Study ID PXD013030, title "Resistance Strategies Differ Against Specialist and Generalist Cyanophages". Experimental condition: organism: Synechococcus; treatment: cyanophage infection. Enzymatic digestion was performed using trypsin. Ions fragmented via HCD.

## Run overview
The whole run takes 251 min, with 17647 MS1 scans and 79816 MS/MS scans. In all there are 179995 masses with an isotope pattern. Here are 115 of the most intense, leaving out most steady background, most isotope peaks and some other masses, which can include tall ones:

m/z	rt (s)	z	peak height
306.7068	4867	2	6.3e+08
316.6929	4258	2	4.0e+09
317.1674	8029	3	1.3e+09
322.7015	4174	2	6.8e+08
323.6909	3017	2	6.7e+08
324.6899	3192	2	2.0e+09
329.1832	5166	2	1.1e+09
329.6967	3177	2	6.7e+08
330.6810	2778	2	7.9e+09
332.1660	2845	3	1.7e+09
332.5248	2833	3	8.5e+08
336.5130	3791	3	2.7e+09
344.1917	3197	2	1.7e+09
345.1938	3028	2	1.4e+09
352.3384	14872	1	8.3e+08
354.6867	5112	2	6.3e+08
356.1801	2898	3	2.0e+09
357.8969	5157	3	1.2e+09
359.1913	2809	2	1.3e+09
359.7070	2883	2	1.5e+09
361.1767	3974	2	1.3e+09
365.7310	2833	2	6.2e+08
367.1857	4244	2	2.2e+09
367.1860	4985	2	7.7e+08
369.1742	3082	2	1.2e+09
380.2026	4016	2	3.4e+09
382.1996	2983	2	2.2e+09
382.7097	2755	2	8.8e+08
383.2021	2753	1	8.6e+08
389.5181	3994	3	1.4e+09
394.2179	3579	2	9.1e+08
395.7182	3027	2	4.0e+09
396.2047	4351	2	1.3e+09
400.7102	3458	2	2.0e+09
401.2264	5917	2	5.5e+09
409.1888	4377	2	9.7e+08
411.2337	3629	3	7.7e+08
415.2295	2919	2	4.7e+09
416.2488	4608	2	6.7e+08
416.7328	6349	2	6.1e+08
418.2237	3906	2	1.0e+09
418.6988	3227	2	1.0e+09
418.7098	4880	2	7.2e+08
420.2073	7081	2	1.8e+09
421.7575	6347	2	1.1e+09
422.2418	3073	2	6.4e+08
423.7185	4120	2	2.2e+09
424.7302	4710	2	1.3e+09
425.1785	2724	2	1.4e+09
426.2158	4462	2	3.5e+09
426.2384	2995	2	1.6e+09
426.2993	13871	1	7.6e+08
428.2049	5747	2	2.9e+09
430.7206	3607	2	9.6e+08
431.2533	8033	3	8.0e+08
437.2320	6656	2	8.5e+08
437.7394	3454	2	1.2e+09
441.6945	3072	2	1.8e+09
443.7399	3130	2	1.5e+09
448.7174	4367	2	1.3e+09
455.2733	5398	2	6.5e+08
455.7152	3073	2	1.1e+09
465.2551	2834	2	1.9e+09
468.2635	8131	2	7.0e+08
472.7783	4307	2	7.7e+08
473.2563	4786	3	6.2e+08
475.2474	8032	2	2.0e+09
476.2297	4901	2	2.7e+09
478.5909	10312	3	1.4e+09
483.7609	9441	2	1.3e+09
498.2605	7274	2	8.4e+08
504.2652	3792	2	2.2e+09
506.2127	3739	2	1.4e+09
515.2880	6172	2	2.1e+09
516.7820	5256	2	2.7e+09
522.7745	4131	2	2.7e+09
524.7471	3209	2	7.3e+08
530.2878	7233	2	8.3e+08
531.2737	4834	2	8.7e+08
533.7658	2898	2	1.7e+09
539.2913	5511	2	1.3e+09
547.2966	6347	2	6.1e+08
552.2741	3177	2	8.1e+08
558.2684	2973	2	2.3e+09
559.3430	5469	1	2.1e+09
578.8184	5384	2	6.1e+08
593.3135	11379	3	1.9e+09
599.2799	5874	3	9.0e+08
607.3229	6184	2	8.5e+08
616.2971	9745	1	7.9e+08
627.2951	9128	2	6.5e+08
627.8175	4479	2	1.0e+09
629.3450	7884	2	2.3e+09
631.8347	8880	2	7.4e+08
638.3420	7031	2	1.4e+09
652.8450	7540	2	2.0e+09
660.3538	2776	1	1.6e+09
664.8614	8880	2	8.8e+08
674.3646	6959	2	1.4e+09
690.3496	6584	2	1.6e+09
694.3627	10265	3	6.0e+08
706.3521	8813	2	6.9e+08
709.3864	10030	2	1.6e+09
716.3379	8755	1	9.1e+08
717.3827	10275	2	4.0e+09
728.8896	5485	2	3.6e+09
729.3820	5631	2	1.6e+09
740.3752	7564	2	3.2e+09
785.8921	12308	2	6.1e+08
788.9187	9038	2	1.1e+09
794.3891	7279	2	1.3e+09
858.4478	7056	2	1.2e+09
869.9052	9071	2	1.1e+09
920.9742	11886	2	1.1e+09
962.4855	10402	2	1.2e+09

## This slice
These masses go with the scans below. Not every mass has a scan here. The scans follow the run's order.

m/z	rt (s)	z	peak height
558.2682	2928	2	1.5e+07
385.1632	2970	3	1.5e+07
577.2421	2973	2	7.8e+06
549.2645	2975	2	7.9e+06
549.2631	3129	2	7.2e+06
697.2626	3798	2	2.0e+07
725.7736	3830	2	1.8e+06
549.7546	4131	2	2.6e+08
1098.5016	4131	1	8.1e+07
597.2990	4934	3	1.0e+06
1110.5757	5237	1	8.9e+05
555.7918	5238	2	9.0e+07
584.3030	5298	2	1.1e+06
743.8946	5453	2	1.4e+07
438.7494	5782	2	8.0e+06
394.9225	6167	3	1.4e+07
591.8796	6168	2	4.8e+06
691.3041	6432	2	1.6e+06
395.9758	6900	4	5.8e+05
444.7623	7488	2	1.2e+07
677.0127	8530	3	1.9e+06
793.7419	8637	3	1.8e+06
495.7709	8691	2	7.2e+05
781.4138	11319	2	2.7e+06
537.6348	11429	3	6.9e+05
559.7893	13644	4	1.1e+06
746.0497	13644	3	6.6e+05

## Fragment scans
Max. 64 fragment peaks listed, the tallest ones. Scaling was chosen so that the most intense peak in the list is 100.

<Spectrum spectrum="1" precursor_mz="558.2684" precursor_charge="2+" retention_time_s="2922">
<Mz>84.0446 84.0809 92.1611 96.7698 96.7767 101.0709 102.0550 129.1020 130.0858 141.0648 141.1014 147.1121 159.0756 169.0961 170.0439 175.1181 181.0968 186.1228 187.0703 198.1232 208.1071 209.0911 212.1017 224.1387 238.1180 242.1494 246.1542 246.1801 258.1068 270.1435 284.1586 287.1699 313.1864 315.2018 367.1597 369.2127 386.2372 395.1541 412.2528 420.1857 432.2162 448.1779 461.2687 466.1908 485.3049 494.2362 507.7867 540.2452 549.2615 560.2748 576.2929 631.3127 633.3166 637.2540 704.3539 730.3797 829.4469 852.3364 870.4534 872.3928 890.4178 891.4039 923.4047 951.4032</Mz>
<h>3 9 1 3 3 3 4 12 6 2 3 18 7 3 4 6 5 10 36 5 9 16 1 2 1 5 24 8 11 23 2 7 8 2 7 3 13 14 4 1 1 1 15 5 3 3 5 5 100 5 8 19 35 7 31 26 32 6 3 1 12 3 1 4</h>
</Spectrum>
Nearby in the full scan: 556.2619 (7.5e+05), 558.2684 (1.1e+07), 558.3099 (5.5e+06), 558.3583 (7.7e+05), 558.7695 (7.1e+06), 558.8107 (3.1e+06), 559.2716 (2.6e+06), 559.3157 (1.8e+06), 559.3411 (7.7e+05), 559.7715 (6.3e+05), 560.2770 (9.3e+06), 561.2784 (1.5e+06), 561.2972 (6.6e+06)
Potential peptides:
  QPGEAGDSQVK, probability 0.99
Fragment annotation: 84.0446 = Imm-E-H2O, 84.0809 = Imm-K-NH3, 101.0709 = a1, 102.0550 = Imm-E, 129.1020 = y1-H2O, 130.0858 = y1-NH3, 147.1121 = y1, 159.0756 = int GE-CO, 187.0703 = int GE, 198.1232 = a2, 208.1071 = b2-H2O, 209.0911 = b2-NH3, 246.1801 = y2, 258.1068 = int GEA, 395.1541 = b4-NH3, 461.2687 = y4, 466.1908 = b5-NH3, 494.2362 = y10++, 549.2615 = p-H2O++, 576.2929 = y5, 633.3166 = y6, 637.2540 = b7-H2O, 704.3539 = y7, 852.3364 = b9-H2O, 890.4178 = y9, 951.4032 = b10-H2O

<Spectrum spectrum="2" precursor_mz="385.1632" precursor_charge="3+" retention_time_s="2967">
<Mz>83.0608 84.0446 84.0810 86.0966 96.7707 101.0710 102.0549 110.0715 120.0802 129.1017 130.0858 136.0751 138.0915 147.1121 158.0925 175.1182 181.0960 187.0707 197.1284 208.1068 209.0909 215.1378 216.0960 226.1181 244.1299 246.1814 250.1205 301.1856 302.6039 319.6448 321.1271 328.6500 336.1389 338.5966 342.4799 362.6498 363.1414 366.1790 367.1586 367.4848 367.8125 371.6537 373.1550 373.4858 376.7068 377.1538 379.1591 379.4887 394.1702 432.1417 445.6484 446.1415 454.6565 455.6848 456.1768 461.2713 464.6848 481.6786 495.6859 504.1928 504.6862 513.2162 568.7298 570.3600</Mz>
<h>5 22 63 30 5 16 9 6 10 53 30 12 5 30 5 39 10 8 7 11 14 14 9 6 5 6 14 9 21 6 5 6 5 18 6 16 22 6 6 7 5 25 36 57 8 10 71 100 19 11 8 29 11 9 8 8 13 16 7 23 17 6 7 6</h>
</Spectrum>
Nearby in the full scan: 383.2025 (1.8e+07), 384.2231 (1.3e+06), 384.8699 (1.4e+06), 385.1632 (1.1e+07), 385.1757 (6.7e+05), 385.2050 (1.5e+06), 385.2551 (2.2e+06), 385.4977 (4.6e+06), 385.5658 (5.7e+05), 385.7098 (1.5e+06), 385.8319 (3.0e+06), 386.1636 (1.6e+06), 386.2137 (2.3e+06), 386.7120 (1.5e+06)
Compared with scan 1, this peptide measures about 37.95 Da heavier. Shared peaks include that scan's y1, y2 and y4. Shifted by that mass, divided by the ion's charge: scan 1's y10++ to 513.2162.
Potential peptides:
  QPGEAGDSQVK + a calcium ion in place of two protons (+37.947 Da) (site open), probability 0.90
Fragment annotation: 84.0446 = Imm-E-H2O, 84.0810 = Imm-K-NH3, 101.0710 = a1, 102.0549 = Imm-E, 129.1017 = y1-H2O, 130.0858 = y1-NH3, 147.1121 = y1, 208.1068 = b2-H2O, 209.0909 = b2-NH3, 226.1181 = b2, 246.1814 = y2, 336.1389 = y6++, 342.4799 = y10+++, 362.6498 = y7-H2O++, 363.1414 = y7-NH3++, 371.6537 = y7++, 379.1591 = p-H2O+++, 379.4887 = p-NH3+++, 394.1702 = b4-H2O, 455.6848 = y9-H2O++, 456.1768 = y9-NH3++, 461.2713 = y4, 464.6848 = y9++, 513.2162 = y10++

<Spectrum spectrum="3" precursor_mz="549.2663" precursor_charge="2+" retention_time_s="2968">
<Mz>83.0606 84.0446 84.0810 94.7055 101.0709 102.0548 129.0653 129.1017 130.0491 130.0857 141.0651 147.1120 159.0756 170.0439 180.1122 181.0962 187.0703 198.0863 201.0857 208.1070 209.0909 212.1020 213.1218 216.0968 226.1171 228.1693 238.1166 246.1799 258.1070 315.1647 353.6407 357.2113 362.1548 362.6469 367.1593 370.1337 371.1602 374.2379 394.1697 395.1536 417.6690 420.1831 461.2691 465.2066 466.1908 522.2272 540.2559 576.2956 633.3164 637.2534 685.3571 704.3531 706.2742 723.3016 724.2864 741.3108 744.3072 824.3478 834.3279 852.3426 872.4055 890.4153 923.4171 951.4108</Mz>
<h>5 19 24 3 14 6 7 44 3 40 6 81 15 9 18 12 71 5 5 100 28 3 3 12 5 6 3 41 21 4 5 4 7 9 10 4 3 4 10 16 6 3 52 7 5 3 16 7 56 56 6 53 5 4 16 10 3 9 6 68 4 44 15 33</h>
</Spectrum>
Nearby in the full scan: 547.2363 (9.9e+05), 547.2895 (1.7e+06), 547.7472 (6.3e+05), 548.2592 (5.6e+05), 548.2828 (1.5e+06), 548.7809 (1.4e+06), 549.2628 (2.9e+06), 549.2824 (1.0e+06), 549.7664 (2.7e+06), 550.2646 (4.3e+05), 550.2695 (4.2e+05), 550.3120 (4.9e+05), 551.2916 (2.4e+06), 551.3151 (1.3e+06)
Against scan 1, this peptide measures about 18.00 Da lighter. Shared peaks include that scan's y1, y2, y4, y5, y6 and y7. Shifted by that mass: that scan's y9 to 872.4055.
Potential peptides:
  QPGE[Dehydrated]AGDSQVK, probability 0.80
  something else, probability 0.20
Fragment annotation: 84.0446 = Imm-Q-NH3, 84.0810 = Imm-K-NH3, 101.0709 = a1, 129.0653 = int AG, 129.1017 = y1-H2O, 130.0857 = y1-NH3, 147.1120 = y1, 198.0863 = int SQ-H2O, 208.1070 = b2-H2O, 209.0909 = b2-NH3, 216.0968 = int SQ, 226.1171 = b2, 228.1693 = y2-H2O, 246.1799 = y2, 315.1647 = int SQV, 357.2113 = y3-NH3, 374.2379 = y3, 394.1697 = b4, 461.2691 = y4, 465.2066 = b5, 522.2272 = b6, 540.2559 = p-H2O++, 576.2956 = y5, 633.3164 = y6, 637.2534 = b7, 704.3531 = y7, 706.2742 = b8-H2O, 724.2864 = b8, 824.3478 = a9, 834.3279 = b9-H2O, 852.3426 = b9, 872.4055 = y9, 923.4171 = a10, 951.4108 = b10

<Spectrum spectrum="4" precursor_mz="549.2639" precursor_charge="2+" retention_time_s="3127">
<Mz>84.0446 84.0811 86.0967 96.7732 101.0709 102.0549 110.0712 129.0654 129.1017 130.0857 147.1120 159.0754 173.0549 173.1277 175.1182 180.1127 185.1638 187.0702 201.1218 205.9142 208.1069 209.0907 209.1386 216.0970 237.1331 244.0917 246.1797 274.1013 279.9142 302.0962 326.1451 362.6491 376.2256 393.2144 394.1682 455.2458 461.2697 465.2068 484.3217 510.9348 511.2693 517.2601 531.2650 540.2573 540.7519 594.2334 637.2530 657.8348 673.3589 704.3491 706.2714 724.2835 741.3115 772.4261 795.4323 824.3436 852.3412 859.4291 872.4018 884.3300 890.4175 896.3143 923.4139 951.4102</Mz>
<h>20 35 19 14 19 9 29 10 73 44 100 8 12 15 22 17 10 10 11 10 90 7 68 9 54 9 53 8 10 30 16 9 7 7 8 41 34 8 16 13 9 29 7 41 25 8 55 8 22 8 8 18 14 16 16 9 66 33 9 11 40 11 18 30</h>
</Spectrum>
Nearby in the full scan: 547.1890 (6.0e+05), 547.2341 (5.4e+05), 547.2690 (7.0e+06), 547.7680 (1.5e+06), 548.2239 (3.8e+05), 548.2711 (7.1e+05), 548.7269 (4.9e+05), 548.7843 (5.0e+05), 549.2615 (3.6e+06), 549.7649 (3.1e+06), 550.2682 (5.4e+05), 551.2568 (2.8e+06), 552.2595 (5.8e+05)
Against scan 1, this peptide measures about 18.01 Da lighter. Recurring here: that scan's y1, y2, y4 and y7. Shifted by that mass: scan 1's y9 to 872.4018.
Potential peptides:
  QPGE[Dehydrated]AGDSQVK, probability 0.50
  QPGEAGD[Dehydrated]SQVK, probability 0.05
  something else, probability 0.45
Fragment annotation under the best match: 84.0446 = Imm-Q-NH3, 84.0811 = Imm-K-NH3, 101.0709 = a1, 129.0654 = int AG, 129.1017 = y1-H2O, 130.0857 = y1-NH3, 147.1120 = y1, 173.0549 = int GD, 208.1069 = b2-H2O, 209.0907 = b2-NH3, 216.0970 = int SQ, 244.0917 = int AGD, 246.1797 = y2, 394.1682 = b4, 461.2697 = y4, 465.2068 = b5, 540.2573 = p-H2O++, 540.7519 = p-NH3++, 637.2530 = b7, 704.3491 = y7, 706.2714 = b8-H2O, 724.2835 = b8, 824.3436 = a9, 852.3412 = b9, 872.4018 = y9, 923.4139 = a10, 951.4102 = b10

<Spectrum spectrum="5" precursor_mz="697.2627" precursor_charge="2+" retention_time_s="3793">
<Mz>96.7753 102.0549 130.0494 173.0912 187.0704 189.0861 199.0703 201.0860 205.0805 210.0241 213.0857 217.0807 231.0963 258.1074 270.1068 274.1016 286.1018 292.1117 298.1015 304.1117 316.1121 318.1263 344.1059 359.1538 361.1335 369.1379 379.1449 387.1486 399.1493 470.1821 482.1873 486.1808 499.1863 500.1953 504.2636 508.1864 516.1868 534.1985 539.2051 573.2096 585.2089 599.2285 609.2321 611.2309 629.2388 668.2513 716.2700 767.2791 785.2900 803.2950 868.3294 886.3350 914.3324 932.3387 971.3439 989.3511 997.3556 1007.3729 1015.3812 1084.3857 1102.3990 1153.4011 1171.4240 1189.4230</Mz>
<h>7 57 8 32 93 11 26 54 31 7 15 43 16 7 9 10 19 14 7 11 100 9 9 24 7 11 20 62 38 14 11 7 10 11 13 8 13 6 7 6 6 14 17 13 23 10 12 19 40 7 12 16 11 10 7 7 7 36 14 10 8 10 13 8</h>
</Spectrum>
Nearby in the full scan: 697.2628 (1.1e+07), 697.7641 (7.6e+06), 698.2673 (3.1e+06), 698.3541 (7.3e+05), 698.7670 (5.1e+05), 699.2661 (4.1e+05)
Potential peptides:
  AEDAPDGETESSEG, probability 0.99
Fragment annotation: 102.0549 = Imm-E, 173.0912 = a2, 187.0704 = y2-H2O, 189.0861 = int ES-CO, 199.0703 = int ES-H2O, 201.0860 = b2, 205.0805 = y2, 213.0857 = int PD, 217.0807 = int ES, 231.0963 = int ET, 270.1068 = int PDG, 274.1016 = y3-H2O, 286.1018 = int ESS-H2O, 292.1117 = y3, 298.1015 = b3-H2O, 304.1117 = int ESS, 316.1121 = b3, 318.1263 = int TES, 359.1538 = a4, 361.1335 = y4-H2O, 369.1379 = b4-H2O, 379.1449 = y4, 387.1486 = b4, 399.1493 = int DAPD, 500.1953 = int PDGET, 508.1864 = y5, 599.2285 = b6, 609.2321 = y6, 629.2388 = int PDGETE, 767.2791 = b8-H2O, 785.2900 = b8, 868.3294 = b9-H2O, 886.3350 = b9, 1007.3729 = y10, 1015.3812 = b10, 1171.4240 = b12-H2O

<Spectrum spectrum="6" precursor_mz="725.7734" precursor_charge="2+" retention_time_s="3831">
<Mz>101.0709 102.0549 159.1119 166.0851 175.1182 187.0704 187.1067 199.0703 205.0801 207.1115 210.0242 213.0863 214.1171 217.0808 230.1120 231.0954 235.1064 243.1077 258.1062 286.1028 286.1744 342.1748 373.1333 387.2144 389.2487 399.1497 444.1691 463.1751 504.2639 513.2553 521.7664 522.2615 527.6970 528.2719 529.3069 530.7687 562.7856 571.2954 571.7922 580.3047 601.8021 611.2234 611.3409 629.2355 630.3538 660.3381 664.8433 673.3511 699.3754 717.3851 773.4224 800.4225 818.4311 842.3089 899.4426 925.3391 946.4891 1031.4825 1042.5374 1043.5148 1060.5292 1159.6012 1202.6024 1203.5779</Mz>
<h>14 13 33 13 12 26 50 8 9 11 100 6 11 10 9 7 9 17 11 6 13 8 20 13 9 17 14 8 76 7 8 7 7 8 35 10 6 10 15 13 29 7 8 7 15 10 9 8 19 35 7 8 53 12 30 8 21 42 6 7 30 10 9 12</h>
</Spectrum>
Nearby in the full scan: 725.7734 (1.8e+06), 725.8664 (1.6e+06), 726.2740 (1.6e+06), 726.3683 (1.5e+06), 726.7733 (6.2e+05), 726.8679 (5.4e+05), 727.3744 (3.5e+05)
Potential peptides:
  [Carbamidomethyl]-AEDAPDGETESSEG, probability 0.30
  AE[Carbamidomethyl]DAPDGETESSEG, probability 0.05
  something else, probability 0.65
Fragment annotation under the best match: 101.0709 = a1, 102.0549 = Imm-E, 187.0704 = y2-H2O, 205.0801 = y2, 230.1120 = a2, 258.1062 = b2, 373.1333 = b3, 444.1691 = b4, 842.3089 = b8, 925.3391 = b9-H2O

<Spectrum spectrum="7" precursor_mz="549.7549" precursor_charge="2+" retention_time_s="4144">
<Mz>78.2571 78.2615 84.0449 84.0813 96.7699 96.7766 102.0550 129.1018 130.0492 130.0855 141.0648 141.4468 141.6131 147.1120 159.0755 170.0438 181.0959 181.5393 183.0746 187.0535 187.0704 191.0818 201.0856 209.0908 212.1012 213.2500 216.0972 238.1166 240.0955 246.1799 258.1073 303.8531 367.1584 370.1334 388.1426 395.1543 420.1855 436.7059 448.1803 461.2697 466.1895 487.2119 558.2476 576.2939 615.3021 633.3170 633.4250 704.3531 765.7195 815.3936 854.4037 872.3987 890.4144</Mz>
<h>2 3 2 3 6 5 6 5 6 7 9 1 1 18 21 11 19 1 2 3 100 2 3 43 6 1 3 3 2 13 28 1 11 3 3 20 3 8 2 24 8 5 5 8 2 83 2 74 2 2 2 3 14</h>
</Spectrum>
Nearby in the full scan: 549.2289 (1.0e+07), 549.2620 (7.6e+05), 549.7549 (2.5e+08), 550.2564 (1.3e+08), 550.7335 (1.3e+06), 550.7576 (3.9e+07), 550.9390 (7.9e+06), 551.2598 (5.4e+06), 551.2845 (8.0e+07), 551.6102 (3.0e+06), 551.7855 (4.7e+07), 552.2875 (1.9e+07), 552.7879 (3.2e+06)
Against scan 1, this peptide measures about 17.03 Da lighter. The peaks in common include scan 1's y1, y2, y4, y5, y6, y7 and y9.
Potential peptides:
  [Gln->pyro-Glu]-QPGEAGDSQVK, probability 0.99
Fragment annotation: 84.0449 = a1, 84.0813 = Imm-K-NH3, 102.0550 = Imm-E, 129.1018 = y1-H2O, 130.0855 = y1-NH3, 147.1120 = y1, 159.0755 = int GE-CO, 181.0959 = a2, 183.0746 = int EA-H2O, 187.0704 = int GE, 191.0818 = b2-H2O, 201.0856 = int EA, 209.0908 = b2, 216.0972 = int SQ, 238.1166 = a3, 240.0955 = int GEA-H2O, 246.1799 = y2, 258.1073 = int GEA, 367.1584 = a4, 388.1426 = int GDSQ, 395.1543 = b4, 436.7059 = y9-H2O++, 448.1803 = b5-H2O, 461.2697 = y4, 466.1895 = b5, 576.2939 = y5, 615.3021 = y6-H2O, 633.3170 = y6, 704.3531 = y7, 872.3987 = y9-H2O, 890.4144 = y9

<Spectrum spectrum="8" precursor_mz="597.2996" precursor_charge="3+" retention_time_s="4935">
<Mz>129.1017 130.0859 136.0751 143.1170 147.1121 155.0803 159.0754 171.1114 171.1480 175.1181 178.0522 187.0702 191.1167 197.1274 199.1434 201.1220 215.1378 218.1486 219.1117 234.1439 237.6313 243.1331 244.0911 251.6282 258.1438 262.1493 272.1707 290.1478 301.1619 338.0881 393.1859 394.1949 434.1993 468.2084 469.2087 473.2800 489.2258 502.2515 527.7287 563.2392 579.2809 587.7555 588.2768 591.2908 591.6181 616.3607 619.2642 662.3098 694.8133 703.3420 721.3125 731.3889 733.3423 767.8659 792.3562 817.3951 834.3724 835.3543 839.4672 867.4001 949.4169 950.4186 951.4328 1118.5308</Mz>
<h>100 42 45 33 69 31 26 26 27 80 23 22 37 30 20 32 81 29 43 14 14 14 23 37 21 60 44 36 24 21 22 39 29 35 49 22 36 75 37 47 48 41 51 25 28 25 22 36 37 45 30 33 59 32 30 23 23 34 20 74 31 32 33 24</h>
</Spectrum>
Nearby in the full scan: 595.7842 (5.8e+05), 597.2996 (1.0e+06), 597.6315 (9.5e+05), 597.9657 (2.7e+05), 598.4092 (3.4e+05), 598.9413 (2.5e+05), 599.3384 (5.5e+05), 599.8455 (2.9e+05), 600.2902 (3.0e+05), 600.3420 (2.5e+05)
Potential peptides:
  HVQHVADGNTDVDAIAK, probability 0.99
Fragment annotation: 129.1017 = y1-H2O, 130.0859 = y1-NH3, 147.1121 = y1, 201.1220 = y2-NH3, 218.1486 = y2, 244.0911 = int ADG, 251.6282 = b4++, 301.1619 = b5++, 394.1949 = b7++, 502.2515 = b4, 587.7555 = b11++, 591.2908 = p-H2O+++, 591.6181 = p-NH3+++, 616.3607 = y6, 694.8133 = b13++, 721.3125 = b14-H2O++, 731.3889 = y7, 1118.5308 = y11

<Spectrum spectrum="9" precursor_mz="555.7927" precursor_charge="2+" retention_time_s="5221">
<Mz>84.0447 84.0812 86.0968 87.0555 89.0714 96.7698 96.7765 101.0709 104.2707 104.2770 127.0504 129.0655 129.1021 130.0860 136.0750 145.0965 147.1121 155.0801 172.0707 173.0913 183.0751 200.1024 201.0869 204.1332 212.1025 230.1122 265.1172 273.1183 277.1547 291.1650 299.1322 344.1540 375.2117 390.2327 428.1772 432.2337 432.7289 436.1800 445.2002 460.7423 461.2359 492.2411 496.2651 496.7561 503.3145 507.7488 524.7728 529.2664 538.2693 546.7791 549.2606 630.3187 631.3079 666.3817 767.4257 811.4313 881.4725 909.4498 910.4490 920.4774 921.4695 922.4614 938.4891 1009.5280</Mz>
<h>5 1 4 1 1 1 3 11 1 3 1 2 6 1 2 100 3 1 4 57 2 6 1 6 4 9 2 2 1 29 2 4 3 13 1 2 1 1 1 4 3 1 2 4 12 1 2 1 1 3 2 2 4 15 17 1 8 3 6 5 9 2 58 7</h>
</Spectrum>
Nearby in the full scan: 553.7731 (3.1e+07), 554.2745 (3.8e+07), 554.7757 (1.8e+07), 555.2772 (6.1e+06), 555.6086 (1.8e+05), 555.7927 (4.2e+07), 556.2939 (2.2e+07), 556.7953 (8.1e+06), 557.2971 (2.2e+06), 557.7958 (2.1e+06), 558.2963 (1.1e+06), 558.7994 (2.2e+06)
Potential peptides:
  TAGNTYLVSGK, probability 0.99
Fragment annotation: 84.0812 = Imm-K-NH3, 86.0968 = Imm-L/I, 87.0555 = Imm-N, 101.0709 = int AG-CO, 129.0655 = int AG, 129.1021 = y1-H2O, 130.0860 = y1-NH3, 136.0750 = Imm-Y, 145.0965 = a2, 147.1121 = y1, 155.0801 = b2-H2O, 172.0707 = int GN, 173.0913 = b2, 204.1332 = y2, 212.1025 = b3-H2O, 230.1122 = b3, 265.1172 = int TY, 273.1183 = int GNT, 277.1547 = int YL, 291.1650 = y3, 344.1540 = b4, 375.2117 = y7-H2O++, 390.2327 = y4, 428.1772 = b5-NH3, 432.2337 = y8-H2O++, 432.7289 = y8-NH3++, 436.1800 = int GNTY, 445.2002 = b5, 460.7423 = y9-H2O++, 461.2359 = y9-NH3++, 492.2411 = int NTYL, 496.2651 = y10-H2O++, 496.7561 = y10-NH3++, 503.3145 = y5, 546.7791 = p-H2O++, 666.3817 = y6, 767.4257 = y7, 881.4725 = y8, 920.4774 = y9-H2O, 921.4695 = y9-NH3, 938.4891 = y9, 1009.5280 = y10

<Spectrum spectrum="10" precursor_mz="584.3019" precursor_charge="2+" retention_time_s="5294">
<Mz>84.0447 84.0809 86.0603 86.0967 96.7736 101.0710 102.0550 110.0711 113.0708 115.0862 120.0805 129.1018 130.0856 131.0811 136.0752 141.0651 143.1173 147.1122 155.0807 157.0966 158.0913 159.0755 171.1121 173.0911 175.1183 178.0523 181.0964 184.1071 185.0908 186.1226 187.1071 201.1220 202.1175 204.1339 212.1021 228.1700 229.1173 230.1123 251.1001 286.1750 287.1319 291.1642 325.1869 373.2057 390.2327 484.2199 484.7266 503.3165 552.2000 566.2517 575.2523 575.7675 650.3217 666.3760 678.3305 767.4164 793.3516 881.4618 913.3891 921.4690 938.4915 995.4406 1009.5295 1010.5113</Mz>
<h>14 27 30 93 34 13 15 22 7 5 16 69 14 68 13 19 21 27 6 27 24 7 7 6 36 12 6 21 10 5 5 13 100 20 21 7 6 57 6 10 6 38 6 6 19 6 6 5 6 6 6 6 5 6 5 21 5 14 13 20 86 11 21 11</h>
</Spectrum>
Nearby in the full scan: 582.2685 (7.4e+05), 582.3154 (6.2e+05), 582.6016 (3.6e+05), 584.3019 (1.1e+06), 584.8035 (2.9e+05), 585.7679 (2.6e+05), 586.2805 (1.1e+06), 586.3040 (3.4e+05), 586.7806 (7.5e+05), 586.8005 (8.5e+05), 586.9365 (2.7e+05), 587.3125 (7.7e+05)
Against scan 9, this peptide measures about 57.02 Da heavier. The peaks in common include that scan's y3, y4, y5, y6, y7, y8, y9 and y10. Moved by the same mass: scan 9's b2 to 230.1123, b3 to 287.1319.
Potential peptides:
  [Carbamidomethyl]-TAGNTYLVSGK, probability 0.80
  something else, probability 0.20
Fragment annotation: 84.0809 = Imm-K-NH3, 86.0967 = Imm-L/I, 129.1018 = y1-H2O, 130.0856 = y1-NH3, 131.0811 = a1, 136.0752 = Imm-Y, 147.1122 = y1, 159.0755 = b1, 186.1226 = y2-H2O, 187.1071 = y2-NH3, 202.1175 = a2, 204.1339 = y2, 212.1021 = b2-H2O, 230.1123 = b2, 287.1319 = b3, 291.1642 = y3, 373.2057 = y4-NH3, 390.2327 = y4, 484.2199 = b5-H2O, 503.3165 = y5, 666.3760 = y6, 767.4164 = y7, 881.4618 = y8, 921.4690 = y9-NH3, 938.4915 = y9, 1009.5295 = y10

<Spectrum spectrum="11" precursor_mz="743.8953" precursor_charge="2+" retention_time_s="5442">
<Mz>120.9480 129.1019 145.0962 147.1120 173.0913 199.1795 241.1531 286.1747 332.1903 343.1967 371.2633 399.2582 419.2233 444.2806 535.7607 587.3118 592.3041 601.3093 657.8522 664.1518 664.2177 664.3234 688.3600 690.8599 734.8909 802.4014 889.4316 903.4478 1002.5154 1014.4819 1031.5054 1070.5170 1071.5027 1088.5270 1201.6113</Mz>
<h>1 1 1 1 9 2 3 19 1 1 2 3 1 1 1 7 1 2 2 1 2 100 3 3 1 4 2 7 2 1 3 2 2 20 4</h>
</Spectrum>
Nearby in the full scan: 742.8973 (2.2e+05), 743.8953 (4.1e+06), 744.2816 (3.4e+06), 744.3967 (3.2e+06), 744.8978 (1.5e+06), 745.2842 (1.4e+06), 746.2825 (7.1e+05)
Potential peptides:
  TALIGQTNTPASGGAK, probability 0.99
Fragment annotation: 129.1019 = y1-H2O, 145.0962 = a2, 147.1120 = y1, 173.0913 = b2, 286.1747 = b3, 332.1903 = y4, 371.2633 = a4, 399.2582 = b4, 419.2233 = y5, 535.7607 = y12-H2O++, 587.3118 = y7, 592.3041 = y13-H2O++, 601.3093 = y13++, 657.8522 = y14++, 688.3600 = y8, 734.8909 = p-H2O++, 802.4014 = y9, 903.4478 = y10, 1014.4819 = y11-NH3, 1031.5054 = y11, 1070.5170 = y12-H2O, 1071.5027 = y12-NH3, 1088.5270 = y12, 1201.6113 = y13

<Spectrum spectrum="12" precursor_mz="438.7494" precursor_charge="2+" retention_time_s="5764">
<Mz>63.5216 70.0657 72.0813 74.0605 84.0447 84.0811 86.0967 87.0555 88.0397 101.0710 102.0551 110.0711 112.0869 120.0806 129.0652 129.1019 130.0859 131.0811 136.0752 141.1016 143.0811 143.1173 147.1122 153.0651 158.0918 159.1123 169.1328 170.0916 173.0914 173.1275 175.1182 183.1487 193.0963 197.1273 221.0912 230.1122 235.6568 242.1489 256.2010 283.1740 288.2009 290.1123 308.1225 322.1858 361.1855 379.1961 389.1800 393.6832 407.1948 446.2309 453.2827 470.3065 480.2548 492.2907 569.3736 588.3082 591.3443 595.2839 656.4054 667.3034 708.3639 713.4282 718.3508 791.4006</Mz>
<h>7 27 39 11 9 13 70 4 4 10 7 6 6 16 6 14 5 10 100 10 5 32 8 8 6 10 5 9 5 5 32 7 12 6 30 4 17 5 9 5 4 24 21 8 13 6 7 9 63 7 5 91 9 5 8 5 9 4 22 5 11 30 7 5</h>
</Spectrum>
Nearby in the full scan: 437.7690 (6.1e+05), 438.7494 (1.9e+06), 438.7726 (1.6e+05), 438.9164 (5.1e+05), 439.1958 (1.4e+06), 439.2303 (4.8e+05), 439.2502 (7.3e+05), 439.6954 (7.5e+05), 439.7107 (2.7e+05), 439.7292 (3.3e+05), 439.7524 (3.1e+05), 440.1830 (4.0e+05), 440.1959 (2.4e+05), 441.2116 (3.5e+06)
Potential peptides:
  YGSVPVVR, probability 0.99
Fragment annotation: 70.0657 = Imm-P, 72.0813 = Imm-V, 112.0869 = Imm-R-NH3, 136.0752 = Imm-Y, 158.0918 = y1-NH3, 169.1328 = int VP-CO, 175.1182 = y1, 193.0963 = a2, 197.1273 = int VP, 221.0912 = b2, 235.6568 = y4++, 290.1123 = b3-H2O, 308.1225 = b3, 379.1961 = a4, 389.1800 = b4-H2O, 407.1948 = b4, 453.2827 = y4-NH3, 470.3065 = y4, 569.3736 = y5, 656.4054 = y6, 713.4282 = y7

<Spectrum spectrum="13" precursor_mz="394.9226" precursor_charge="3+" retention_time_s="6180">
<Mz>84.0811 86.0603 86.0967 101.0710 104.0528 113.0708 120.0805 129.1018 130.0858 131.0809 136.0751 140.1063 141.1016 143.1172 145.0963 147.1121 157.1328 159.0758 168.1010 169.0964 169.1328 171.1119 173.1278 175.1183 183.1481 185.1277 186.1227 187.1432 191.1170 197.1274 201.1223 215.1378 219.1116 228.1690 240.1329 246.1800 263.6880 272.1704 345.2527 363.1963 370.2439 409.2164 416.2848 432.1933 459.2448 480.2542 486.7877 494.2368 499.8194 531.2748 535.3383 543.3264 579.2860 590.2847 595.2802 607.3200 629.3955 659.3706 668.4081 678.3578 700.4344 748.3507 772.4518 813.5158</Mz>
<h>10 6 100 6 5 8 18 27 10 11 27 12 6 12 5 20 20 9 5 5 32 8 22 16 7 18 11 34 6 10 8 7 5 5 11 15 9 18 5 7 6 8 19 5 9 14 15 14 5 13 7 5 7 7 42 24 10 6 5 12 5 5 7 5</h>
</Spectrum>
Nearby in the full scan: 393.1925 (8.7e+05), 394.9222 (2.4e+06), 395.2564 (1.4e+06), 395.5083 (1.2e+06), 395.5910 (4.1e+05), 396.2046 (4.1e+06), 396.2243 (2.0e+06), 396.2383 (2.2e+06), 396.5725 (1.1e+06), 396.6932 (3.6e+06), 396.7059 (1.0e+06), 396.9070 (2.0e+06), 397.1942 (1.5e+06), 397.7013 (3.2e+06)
Potential peptides:
  LAK[Carbamidomethyl]LAGGVAVVK, probability 0.85
  something else, probability 0.15
Fragment annotation: 84.0811 = Imm-K-NH3, 86.0967 = Imm-L/I, 129.1018 = y1-H2O, 130.0858 = y1-NH3, 147.1121 = y1, 157.1328 = a2, 173.1278 = y3++, 185.1277 = b2, 228.1690 = y2-H2O, 246.1800 = y2, 370.2439 = b3, 416.2848 = y4, 499.8194 = y10++, 535.3383 = y11++, 629.3955 = y7, 668.4081 = b7, 700.4344 = y8, 813.5158 = y9

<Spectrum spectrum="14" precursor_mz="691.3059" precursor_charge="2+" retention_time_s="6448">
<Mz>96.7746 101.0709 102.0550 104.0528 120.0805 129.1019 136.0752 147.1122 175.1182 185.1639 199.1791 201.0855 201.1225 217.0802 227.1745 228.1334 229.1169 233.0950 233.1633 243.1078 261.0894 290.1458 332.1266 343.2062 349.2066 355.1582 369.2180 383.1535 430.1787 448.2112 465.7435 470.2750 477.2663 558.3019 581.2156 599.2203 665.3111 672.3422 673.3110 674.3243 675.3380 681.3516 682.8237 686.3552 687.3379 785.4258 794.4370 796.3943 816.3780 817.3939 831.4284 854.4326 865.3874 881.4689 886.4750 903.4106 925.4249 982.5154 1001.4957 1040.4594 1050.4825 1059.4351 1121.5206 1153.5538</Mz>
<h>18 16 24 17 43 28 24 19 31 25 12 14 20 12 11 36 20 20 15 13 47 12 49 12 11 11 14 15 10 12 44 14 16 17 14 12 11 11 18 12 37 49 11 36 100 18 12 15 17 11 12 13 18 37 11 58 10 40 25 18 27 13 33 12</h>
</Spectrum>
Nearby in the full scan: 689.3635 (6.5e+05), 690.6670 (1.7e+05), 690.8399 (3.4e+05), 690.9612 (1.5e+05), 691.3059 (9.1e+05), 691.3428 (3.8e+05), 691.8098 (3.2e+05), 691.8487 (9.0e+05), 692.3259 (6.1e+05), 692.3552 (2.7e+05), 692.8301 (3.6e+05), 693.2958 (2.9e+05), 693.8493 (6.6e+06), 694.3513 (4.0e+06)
Potential peptides:
  MEAFSEPAAGESR, probability 0.99
Fragment annotation: 102.0550 = Imm-E, 104.0528 = Imm-M, 120.0805 = Imm-F, 175.1182 = y1, 233.0950 = a2, 261.0894 = b2, 332.1266 = b3, 448.2112 = y4, 687.3379 = y7, 816.3780 = y8, 903.4106 = y9, 1050.4825 = y10, 1121.5206 = y11

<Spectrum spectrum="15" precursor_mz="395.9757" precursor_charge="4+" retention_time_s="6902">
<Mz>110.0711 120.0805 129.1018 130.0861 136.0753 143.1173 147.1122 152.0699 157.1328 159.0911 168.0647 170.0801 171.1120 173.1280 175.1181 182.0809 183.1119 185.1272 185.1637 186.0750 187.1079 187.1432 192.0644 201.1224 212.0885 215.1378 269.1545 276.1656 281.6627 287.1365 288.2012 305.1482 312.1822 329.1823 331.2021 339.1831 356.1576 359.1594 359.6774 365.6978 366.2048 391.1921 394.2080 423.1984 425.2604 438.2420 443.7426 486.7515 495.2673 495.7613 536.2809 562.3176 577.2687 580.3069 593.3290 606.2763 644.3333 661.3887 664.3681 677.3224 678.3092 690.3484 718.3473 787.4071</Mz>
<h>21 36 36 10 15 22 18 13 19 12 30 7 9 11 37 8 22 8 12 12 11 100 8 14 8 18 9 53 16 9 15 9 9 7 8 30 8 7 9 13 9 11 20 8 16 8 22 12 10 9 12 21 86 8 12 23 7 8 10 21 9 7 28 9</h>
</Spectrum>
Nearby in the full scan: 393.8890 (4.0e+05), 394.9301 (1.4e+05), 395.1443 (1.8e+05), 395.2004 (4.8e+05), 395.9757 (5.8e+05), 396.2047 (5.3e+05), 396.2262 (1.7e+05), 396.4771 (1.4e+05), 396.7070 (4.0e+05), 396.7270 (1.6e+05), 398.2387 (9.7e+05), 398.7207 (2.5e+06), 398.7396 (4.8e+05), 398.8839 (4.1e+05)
Potential peptides:
  LKDQPLVGHMTLTK, probability 0.90
Fragment annotation: 110.0711 = Imm-H, 129.1018 = y1-H2O, 130.0861 = y1-NH3, 147.1122 = y1, 365.6978 = y6++, 366.2048 = y10+++, 394.2080 = y7++, 443.7426 = y8++, 593.3290 = y5, 787.4071 = y7

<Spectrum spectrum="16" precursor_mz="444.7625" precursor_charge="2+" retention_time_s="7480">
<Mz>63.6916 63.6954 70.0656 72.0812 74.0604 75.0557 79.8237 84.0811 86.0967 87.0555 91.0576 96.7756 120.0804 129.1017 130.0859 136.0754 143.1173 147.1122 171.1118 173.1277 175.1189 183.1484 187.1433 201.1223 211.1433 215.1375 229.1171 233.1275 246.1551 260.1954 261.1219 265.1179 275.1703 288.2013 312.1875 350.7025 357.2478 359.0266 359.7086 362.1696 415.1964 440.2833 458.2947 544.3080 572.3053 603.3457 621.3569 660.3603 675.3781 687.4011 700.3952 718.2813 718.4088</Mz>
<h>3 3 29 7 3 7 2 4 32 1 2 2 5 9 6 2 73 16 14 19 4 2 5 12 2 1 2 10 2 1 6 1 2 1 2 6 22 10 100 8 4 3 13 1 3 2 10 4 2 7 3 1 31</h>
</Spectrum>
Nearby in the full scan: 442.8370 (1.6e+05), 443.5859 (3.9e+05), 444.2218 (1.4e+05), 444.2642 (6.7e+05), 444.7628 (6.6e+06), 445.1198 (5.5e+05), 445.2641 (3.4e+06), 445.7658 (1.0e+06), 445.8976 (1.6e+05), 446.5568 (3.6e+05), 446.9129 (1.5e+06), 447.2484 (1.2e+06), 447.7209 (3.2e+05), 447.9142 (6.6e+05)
Potential peptides:
  GIPYTPIK, probability 0.99
Fragment annotation: 70.0656 = Imm-P, 74.0604 = Imm-T, 84.0811 = Imm-K-NH3, 86.0967 = Imm-L/I, 129.1017 = y1-H2O, 130.0859 = y1-NH3, 136.0754 = Imm-Y, 143.1173 = a2, 147.1122 = y1, 171.1118 = b2, 183.1484 = int IP-CO, 211.1433 = int IP, 233.1275 = int PY-CO, 260.1954 = y2, 261.1219 = int PY, 265.1179 = int YT, 312.1875 = int TPI, 350.7025 = y6-H2O++, 357.2478 = y3, 359.7086 = y6++, 362.1696 = int PYT, 440.2833 = y4-H2O, 458.2947 = y4, 572.3053 = int PYTPI, 603.3457 = y5-H2O, 621.3569 = y5, 700.3952 = y6-H2O, 718.4088 = y6

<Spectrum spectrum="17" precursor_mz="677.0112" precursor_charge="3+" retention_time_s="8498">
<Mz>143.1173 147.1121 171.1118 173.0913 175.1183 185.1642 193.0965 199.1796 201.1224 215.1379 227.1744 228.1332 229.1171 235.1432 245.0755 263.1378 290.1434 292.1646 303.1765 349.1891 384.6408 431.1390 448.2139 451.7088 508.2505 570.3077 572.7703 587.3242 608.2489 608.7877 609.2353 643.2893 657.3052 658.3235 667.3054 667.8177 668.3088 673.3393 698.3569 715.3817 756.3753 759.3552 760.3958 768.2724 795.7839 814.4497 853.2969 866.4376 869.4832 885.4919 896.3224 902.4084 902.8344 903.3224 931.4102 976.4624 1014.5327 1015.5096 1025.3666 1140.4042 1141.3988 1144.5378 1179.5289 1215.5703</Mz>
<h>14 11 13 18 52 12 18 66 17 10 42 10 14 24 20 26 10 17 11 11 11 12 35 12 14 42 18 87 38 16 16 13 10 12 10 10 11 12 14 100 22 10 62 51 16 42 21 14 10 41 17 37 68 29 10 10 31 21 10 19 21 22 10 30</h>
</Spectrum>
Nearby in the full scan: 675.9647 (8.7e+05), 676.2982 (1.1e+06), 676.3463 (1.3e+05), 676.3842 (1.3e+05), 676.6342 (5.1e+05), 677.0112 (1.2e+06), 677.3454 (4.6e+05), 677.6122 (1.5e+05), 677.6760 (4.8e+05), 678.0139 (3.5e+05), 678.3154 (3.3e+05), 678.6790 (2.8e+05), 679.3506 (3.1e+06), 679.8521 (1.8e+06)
Potential peptides:
  GRFPSQNDLEAVQGNIQR, probability 0.99
Fragment annotation: 175.1183 = y1, 303.1765 = y2, 451.7088 = b8++, 508.2505 = b9++, 572.7703 = b10++, 587.3242 = y5, 673.3393 = b6, 698.3569 = y6-NH3, 715.3817 = y6, 814.4497 = y7, 885.4919 = y8, 902.4084 = b8, 1014.5327 = y9, 1144.5378 = b10, 1215.5703 = b11

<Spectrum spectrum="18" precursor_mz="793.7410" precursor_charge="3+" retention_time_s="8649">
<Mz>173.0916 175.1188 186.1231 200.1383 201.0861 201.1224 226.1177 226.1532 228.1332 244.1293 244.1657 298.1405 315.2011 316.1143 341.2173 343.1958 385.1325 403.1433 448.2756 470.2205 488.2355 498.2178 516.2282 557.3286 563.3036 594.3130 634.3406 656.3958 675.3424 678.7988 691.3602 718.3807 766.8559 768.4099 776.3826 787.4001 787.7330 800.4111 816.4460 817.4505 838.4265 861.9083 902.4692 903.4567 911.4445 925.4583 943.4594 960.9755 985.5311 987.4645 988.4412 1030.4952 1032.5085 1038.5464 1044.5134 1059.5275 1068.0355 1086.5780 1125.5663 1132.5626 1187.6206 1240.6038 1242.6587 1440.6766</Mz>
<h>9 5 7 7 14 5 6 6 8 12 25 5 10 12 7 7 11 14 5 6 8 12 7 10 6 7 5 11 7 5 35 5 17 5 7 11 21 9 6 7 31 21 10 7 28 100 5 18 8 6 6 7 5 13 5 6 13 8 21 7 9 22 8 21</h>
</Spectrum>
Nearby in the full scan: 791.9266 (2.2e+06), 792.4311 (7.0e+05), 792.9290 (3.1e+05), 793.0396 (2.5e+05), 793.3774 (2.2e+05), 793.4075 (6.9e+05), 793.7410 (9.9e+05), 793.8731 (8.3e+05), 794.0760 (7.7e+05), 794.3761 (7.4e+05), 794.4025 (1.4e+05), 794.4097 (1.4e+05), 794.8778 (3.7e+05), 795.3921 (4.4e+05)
Potential peptides:
  KDTLVVGDDTFTTK[Carboxymethyl]NLEEAPK, probability 0.35
  something else, probability 0.65
Fragment annotation: 173.0916 = b3++, 226.1177 = b2-H2O, 226.1532 = y2-H2O, 244.1293 = b2, 244.1657 = y2, 298.1405 = int EAP, 315.2011 = y3, 557.3286 = b5, 656.3958 = b6, 776.3826 = y13++, 787.7330 = p-H2O+++, 800.4111 = y7, 925.4583 = b9-H2O, 943.4594 = b9, 1044.5134 = b10, 1059.5275 = b19-H2O++

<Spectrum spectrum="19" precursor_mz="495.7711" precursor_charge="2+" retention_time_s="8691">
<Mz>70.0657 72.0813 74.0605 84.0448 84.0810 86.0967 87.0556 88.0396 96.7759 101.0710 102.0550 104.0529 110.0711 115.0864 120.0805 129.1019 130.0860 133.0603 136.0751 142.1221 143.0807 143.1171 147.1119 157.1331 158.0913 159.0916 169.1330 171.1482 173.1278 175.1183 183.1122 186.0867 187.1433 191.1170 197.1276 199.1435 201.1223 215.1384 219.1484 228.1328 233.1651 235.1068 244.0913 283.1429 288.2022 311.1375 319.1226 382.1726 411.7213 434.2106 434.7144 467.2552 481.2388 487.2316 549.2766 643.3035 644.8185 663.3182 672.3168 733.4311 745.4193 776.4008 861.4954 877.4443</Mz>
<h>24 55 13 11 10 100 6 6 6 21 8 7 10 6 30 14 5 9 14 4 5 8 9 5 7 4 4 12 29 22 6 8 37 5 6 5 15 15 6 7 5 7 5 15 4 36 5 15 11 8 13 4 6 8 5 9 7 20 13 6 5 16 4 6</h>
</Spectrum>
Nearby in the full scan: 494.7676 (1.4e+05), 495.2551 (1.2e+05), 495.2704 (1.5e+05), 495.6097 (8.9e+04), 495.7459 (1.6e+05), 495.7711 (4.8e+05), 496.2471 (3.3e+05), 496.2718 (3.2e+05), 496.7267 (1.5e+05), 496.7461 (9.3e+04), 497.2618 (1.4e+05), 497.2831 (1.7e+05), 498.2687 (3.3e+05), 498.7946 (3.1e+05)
Potential peptides:
  LTINWTSR, probability 0.99
Fragment annotation: 74.0605 = Imm-T, 86.0967 = Imm-L/I, 87.0556 = Imm-N, 158.0913 = y1-NH3, 159.0916 = Imm-W, 175.1183 = y1, 187.1433 = a2, 197.1276 = b2-H2O, 215.1384 = b2, 549.2766 = y4, 663.3182 = y5, 776.4008 = y6, 877.4443 = y7

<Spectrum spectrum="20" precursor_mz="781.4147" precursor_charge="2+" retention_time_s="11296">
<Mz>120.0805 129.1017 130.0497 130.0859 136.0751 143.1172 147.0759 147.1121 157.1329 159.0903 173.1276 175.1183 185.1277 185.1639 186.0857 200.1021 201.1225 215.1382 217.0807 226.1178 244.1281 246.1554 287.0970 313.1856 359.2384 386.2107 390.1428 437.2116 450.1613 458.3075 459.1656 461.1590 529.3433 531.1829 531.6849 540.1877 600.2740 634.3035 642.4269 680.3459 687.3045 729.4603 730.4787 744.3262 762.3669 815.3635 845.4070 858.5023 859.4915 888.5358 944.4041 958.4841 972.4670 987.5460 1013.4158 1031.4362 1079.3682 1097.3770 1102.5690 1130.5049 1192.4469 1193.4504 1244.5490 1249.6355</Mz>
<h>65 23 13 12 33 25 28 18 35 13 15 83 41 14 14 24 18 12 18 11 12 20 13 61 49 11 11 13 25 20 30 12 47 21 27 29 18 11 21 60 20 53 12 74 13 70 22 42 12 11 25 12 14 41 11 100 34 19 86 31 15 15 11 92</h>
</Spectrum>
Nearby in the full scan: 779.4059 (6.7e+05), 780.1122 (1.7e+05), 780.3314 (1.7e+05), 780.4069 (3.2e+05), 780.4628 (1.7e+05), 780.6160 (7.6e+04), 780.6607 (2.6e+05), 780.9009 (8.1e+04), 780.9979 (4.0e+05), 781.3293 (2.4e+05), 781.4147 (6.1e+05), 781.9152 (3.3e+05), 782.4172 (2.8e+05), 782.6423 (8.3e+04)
Potential peptides:
  LAQFDEESIAVLAR, probability 0.99
Fragment annotation: 120.0805 = Imm-F, 157.1329 = a2, 173.1276 = int SI-CO, 175.1183 = y1, 185.1277 = b2, 200.1021 = int AQ, 201.1225 = int SI, 217.0807 = int ES, 246.1554 = y2, 313.1856 = b3, 359.2384 = y3, 458.3075 = y4, 529.3433 = y5, 642.4269 = y6, 680.3459 = y12-H2O++, 729.4603 = y7, 858.5023 = y8, 987.5460 = y9, 1102.5690 = y10, 1249.6355 = y11
Probable co-eluting peptide: M[Oxidation]ETTQGDC[Carbamidomethyl]SALVSEAGSYFDR, 3+, precursor 780.66. Ions: 437.2116 = y3, 600.2740 = y4, 687.3045 = y5, 744.3262 = y6, 815.3635 = y7, 944.4041 = y8, 1031.4362 = y9, 1097.3770 = b10, 1130.5049 = y10

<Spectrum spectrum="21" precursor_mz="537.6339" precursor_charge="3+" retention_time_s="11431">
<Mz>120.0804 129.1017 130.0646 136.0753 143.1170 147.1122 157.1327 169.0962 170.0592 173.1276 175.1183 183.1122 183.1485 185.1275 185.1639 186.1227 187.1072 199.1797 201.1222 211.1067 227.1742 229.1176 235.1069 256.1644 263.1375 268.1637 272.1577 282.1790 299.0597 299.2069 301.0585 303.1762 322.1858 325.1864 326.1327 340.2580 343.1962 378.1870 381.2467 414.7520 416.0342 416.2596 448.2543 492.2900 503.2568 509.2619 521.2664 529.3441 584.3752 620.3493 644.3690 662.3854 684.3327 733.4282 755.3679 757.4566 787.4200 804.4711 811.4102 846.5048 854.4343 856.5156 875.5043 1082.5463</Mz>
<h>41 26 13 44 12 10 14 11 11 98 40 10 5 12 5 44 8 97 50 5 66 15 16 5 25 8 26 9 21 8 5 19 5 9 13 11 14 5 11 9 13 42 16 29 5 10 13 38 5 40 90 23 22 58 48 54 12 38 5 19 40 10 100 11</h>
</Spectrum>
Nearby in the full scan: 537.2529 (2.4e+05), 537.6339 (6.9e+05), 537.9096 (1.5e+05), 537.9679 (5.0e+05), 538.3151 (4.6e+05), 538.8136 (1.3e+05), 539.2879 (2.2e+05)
Potential peptides:
  KYGATYAVLDILQR, probability 0.99
Fragment annotation: 136.0753 = Imm-Y, 175.1183 = y1, 303.1762 = y2, 378.1870 = b7++, 416.2596 = y3, 503.2568 = b5-H2O, 521.2664 = b5, 529.3441 = y4, 644.3690 = y5, 684.3327 = b6, 755.3679 = b7, 757.4566 = y6, 854.4343 = b8, 856.5156 = y7, 1082.5463 = b10
Probable co-eluting peptide: SIAAIQGLFR, 2+, precursor 538.31. Ions: 201.1222 = b2, 272.1577 = b3, 322.1858 = y2, 343.1962 = b4, 492.2900 = y4, 620.3493 = y5, 733.4282 = y6, 804.4711 = y7, 875.5043 = y8

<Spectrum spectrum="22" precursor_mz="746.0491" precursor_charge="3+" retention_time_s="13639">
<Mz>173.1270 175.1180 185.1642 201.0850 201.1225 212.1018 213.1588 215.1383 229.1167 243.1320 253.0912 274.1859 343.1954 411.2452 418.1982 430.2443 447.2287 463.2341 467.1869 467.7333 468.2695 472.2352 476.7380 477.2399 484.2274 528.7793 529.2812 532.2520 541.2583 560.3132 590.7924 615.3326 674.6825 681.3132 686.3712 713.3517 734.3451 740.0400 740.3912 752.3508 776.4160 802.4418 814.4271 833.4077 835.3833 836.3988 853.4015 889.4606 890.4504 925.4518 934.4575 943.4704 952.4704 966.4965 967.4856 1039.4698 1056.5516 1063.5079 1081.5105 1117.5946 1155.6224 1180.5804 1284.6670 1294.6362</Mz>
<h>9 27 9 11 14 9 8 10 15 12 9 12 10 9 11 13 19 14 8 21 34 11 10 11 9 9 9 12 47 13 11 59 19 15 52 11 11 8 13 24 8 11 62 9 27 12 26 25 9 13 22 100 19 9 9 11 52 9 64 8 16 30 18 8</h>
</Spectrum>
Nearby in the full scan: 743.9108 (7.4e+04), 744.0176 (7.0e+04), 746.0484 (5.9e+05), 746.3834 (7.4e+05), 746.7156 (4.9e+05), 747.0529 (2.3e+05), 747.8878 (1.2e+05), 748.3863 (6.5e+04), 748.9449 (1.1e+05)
Potential peptides:
  VDHDTLATVEVIEQAFGHVR, probability 0.99
Fragment annotation: 173.1270 = int TV-CO, 175.1180 = y1, 185.1642 = int VI-CO, 201.1225 = int TV, 213.1588 = int VI, 215.1383 = int TL, 229.1167 = int VE, 243.1320 = int IE, 253.0912 = int DH, 274.1859 = y2, 411.2452 = y3, 418.1982 = b8-H2O++, 463.2341 = y8-H2O++, 467.1869 = b4, 467.7333 = b9-H2O++, 468.2695 = y4, 472.2352 = y8++, 476.7380 = b9++, 477.2399 = b9++ isotope, 528.7793 = y9++, 529.2812 = y9++ isotope, 532.2520 = b10-H2O++, 541.2583 = b10++, 590.7924 = b11++, 615.3326 = y5, 674.6825 = y18+++, 681.3132 = b6, 686.3712 = y6, 734.3451 = b7-H2O, 740.0400 = p-H2O+++, 752.3508 = b7, 814.4271 = y7, 835.3833 = b8-H2O, 853.4015 = b8, 925.4518 = y8-H2O, 934.4575 = b9-H2O, 943.4704 = y8, 952.4704 = b9, 1056.5516 = y9, 1063.5079 = b10-H2O, 1081.5105 = b10, 1155.6224 = y10, 1180.5804 = b11, 1284.6670 = y11

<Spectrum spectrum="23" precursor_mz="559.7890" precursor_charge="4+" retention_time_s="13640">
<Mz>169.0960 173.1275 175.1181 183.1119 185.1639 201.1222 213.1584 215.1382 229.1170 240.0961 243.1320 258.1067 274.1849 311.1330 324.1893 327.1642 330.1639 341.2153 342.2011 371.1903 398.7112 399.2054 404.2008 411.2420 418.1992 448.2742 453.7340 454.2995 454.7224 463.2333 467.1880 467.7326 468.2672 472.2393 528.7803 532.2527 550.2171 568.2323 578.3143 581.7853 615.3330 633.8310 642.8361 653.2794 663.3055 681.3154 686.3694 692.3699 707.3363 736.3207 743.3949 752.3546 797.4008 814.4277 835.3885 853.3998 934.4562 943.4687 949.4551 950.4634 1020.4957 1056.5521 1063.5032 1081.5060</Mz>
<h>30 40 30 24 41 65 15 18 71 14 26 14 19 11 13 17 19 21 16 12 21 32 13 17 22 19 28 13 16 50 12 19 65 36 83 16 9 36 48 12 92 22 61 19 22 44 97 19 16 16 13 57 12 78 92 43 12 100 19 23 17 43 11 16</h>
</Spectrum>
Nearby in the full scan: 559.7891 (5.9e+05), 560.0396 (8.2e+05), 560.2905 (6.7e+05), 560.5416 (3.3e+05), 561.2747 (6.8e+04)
Same neutral mass as scan 22, in a different charge state and at about the same time. Recurring here: scan 22's y4, y5, y6, y7, y8, y8++, y9 and y9++.
Potential peptides:
  VDHDTLATVEVIEQAFGHVR, probability 0.99
Fragment annotation: 173.1275 = int TV-CO, 175.1181 = y1, 183.1119 = int TV-H2O, 185.1639 = int VI-CO, 201.1222 = int TV, 213.1584 = int VI, 215.1382 = int TL, 229.1170 = int VE, 240.0961 = int EQ-H2O, 243.1320 = int IE, 258.1067 = int EQ, 274.1849 = y2, 324.1893 = int EVI-H2O, 330.1639 = int DTL, 342.2011 = int EVI, 371.1903 = int IEQ, 399.2054 = y7-NH3++, 411.2420 = y3, 418.1992 = b8-H2O++, 463.2333 = y8-H2O++, 467.1880 = b4, 467.7326 = b9-H2O++, 468.2672 = y4, 472.2393 = y8++, 528.7803 = y9++, 532.2527 = b10-H2O++, 550.2171 = b5-H2O, 568.2323 = b5, 578.3143 = y10++, 581.7853 = b11-H2O++, 615.3330 = y5, 633.8310 = y11-H2O++, 642.8361 = y11++, 663.3055 = b6-H2O, 681.3154 = b6, 686.3694 = y6, 692.3699 = y12++, 752.3546 = b7, 797.4008 = y7-NH3, 814.4277 = y7, 835.3885 = b8-H2O, 853.3998 = b8, 934.4562 = b9-H2O, 943.4687 = y8, 1056.5521 = y9, 1063.5032 = b10-H2O, 1081.5060 = b10

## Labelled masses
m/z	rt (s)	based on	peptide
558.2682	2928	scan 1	QPGEAGDSQVK
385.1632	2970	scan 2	QPGEAGDSQVK with a calcium ion in place of two protons (+37.947 Da) (unlocalised)
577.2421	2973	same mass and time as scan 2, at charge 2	QPGEAGDSQVK with a calcium ion in place of two protons (+37.947 Da); the site is not settled
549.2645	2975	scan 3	QPGE[Dehydrated]AGDSQVK (uncertain)
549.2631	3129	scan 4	QPGE[Dehydrated]AGDSQVK (uncertain)
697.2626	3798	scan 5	AEDAPDGETESSEG
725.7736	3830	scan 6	[Carbamidomethyl]-AEDAPDGETESSEG (only a guess)
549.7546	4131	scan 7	[Gln->pyro-Glu]-QPGEAGDSQVK
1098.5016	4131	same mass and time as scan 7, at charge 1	[Gln->pyro-Glu]-QPGEAGDSQVK
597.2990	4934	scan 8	HVQHVADGNTDVDAIAK
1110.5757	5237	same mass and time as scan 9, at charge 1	TAGNTYLVSGK
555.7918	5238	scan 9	TAGNTYLVSGK
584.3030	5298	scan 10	[Carbamidomethyl]-TAGNTYLVSGK (uncertain)
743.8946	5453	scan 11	TALIGQTNTPASGGAK
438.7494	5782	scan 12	YGSVPVVR
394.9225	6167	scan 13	LAK[Carbamidomethyl]LAGGVAVVK
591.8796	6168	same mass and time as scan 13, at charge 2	LAK[Carbamidomethyl]LAGGVAVVK
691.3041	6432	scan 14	MEAFSEPAAGESR
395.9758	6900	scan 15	LKDQPLVGHMTLTK
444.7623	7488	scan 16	GIPYTPIK
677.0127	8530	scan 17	GRFPSQNDLEAVQGNIQR
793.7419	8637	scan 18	KDTLVVGDDTFTTK[Carboxymethyl]NLEEAPK (only a guess)
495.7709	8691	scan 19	LTINWTSR
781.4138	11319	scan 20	LAQFDEESIAVLAR
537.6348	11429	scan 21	KYGATYAVLDILQR
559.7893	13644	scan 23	VDHDTLATVEVIEQAFGHVR
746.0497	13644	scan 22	VDHDTLATVEVIEQAFGHVR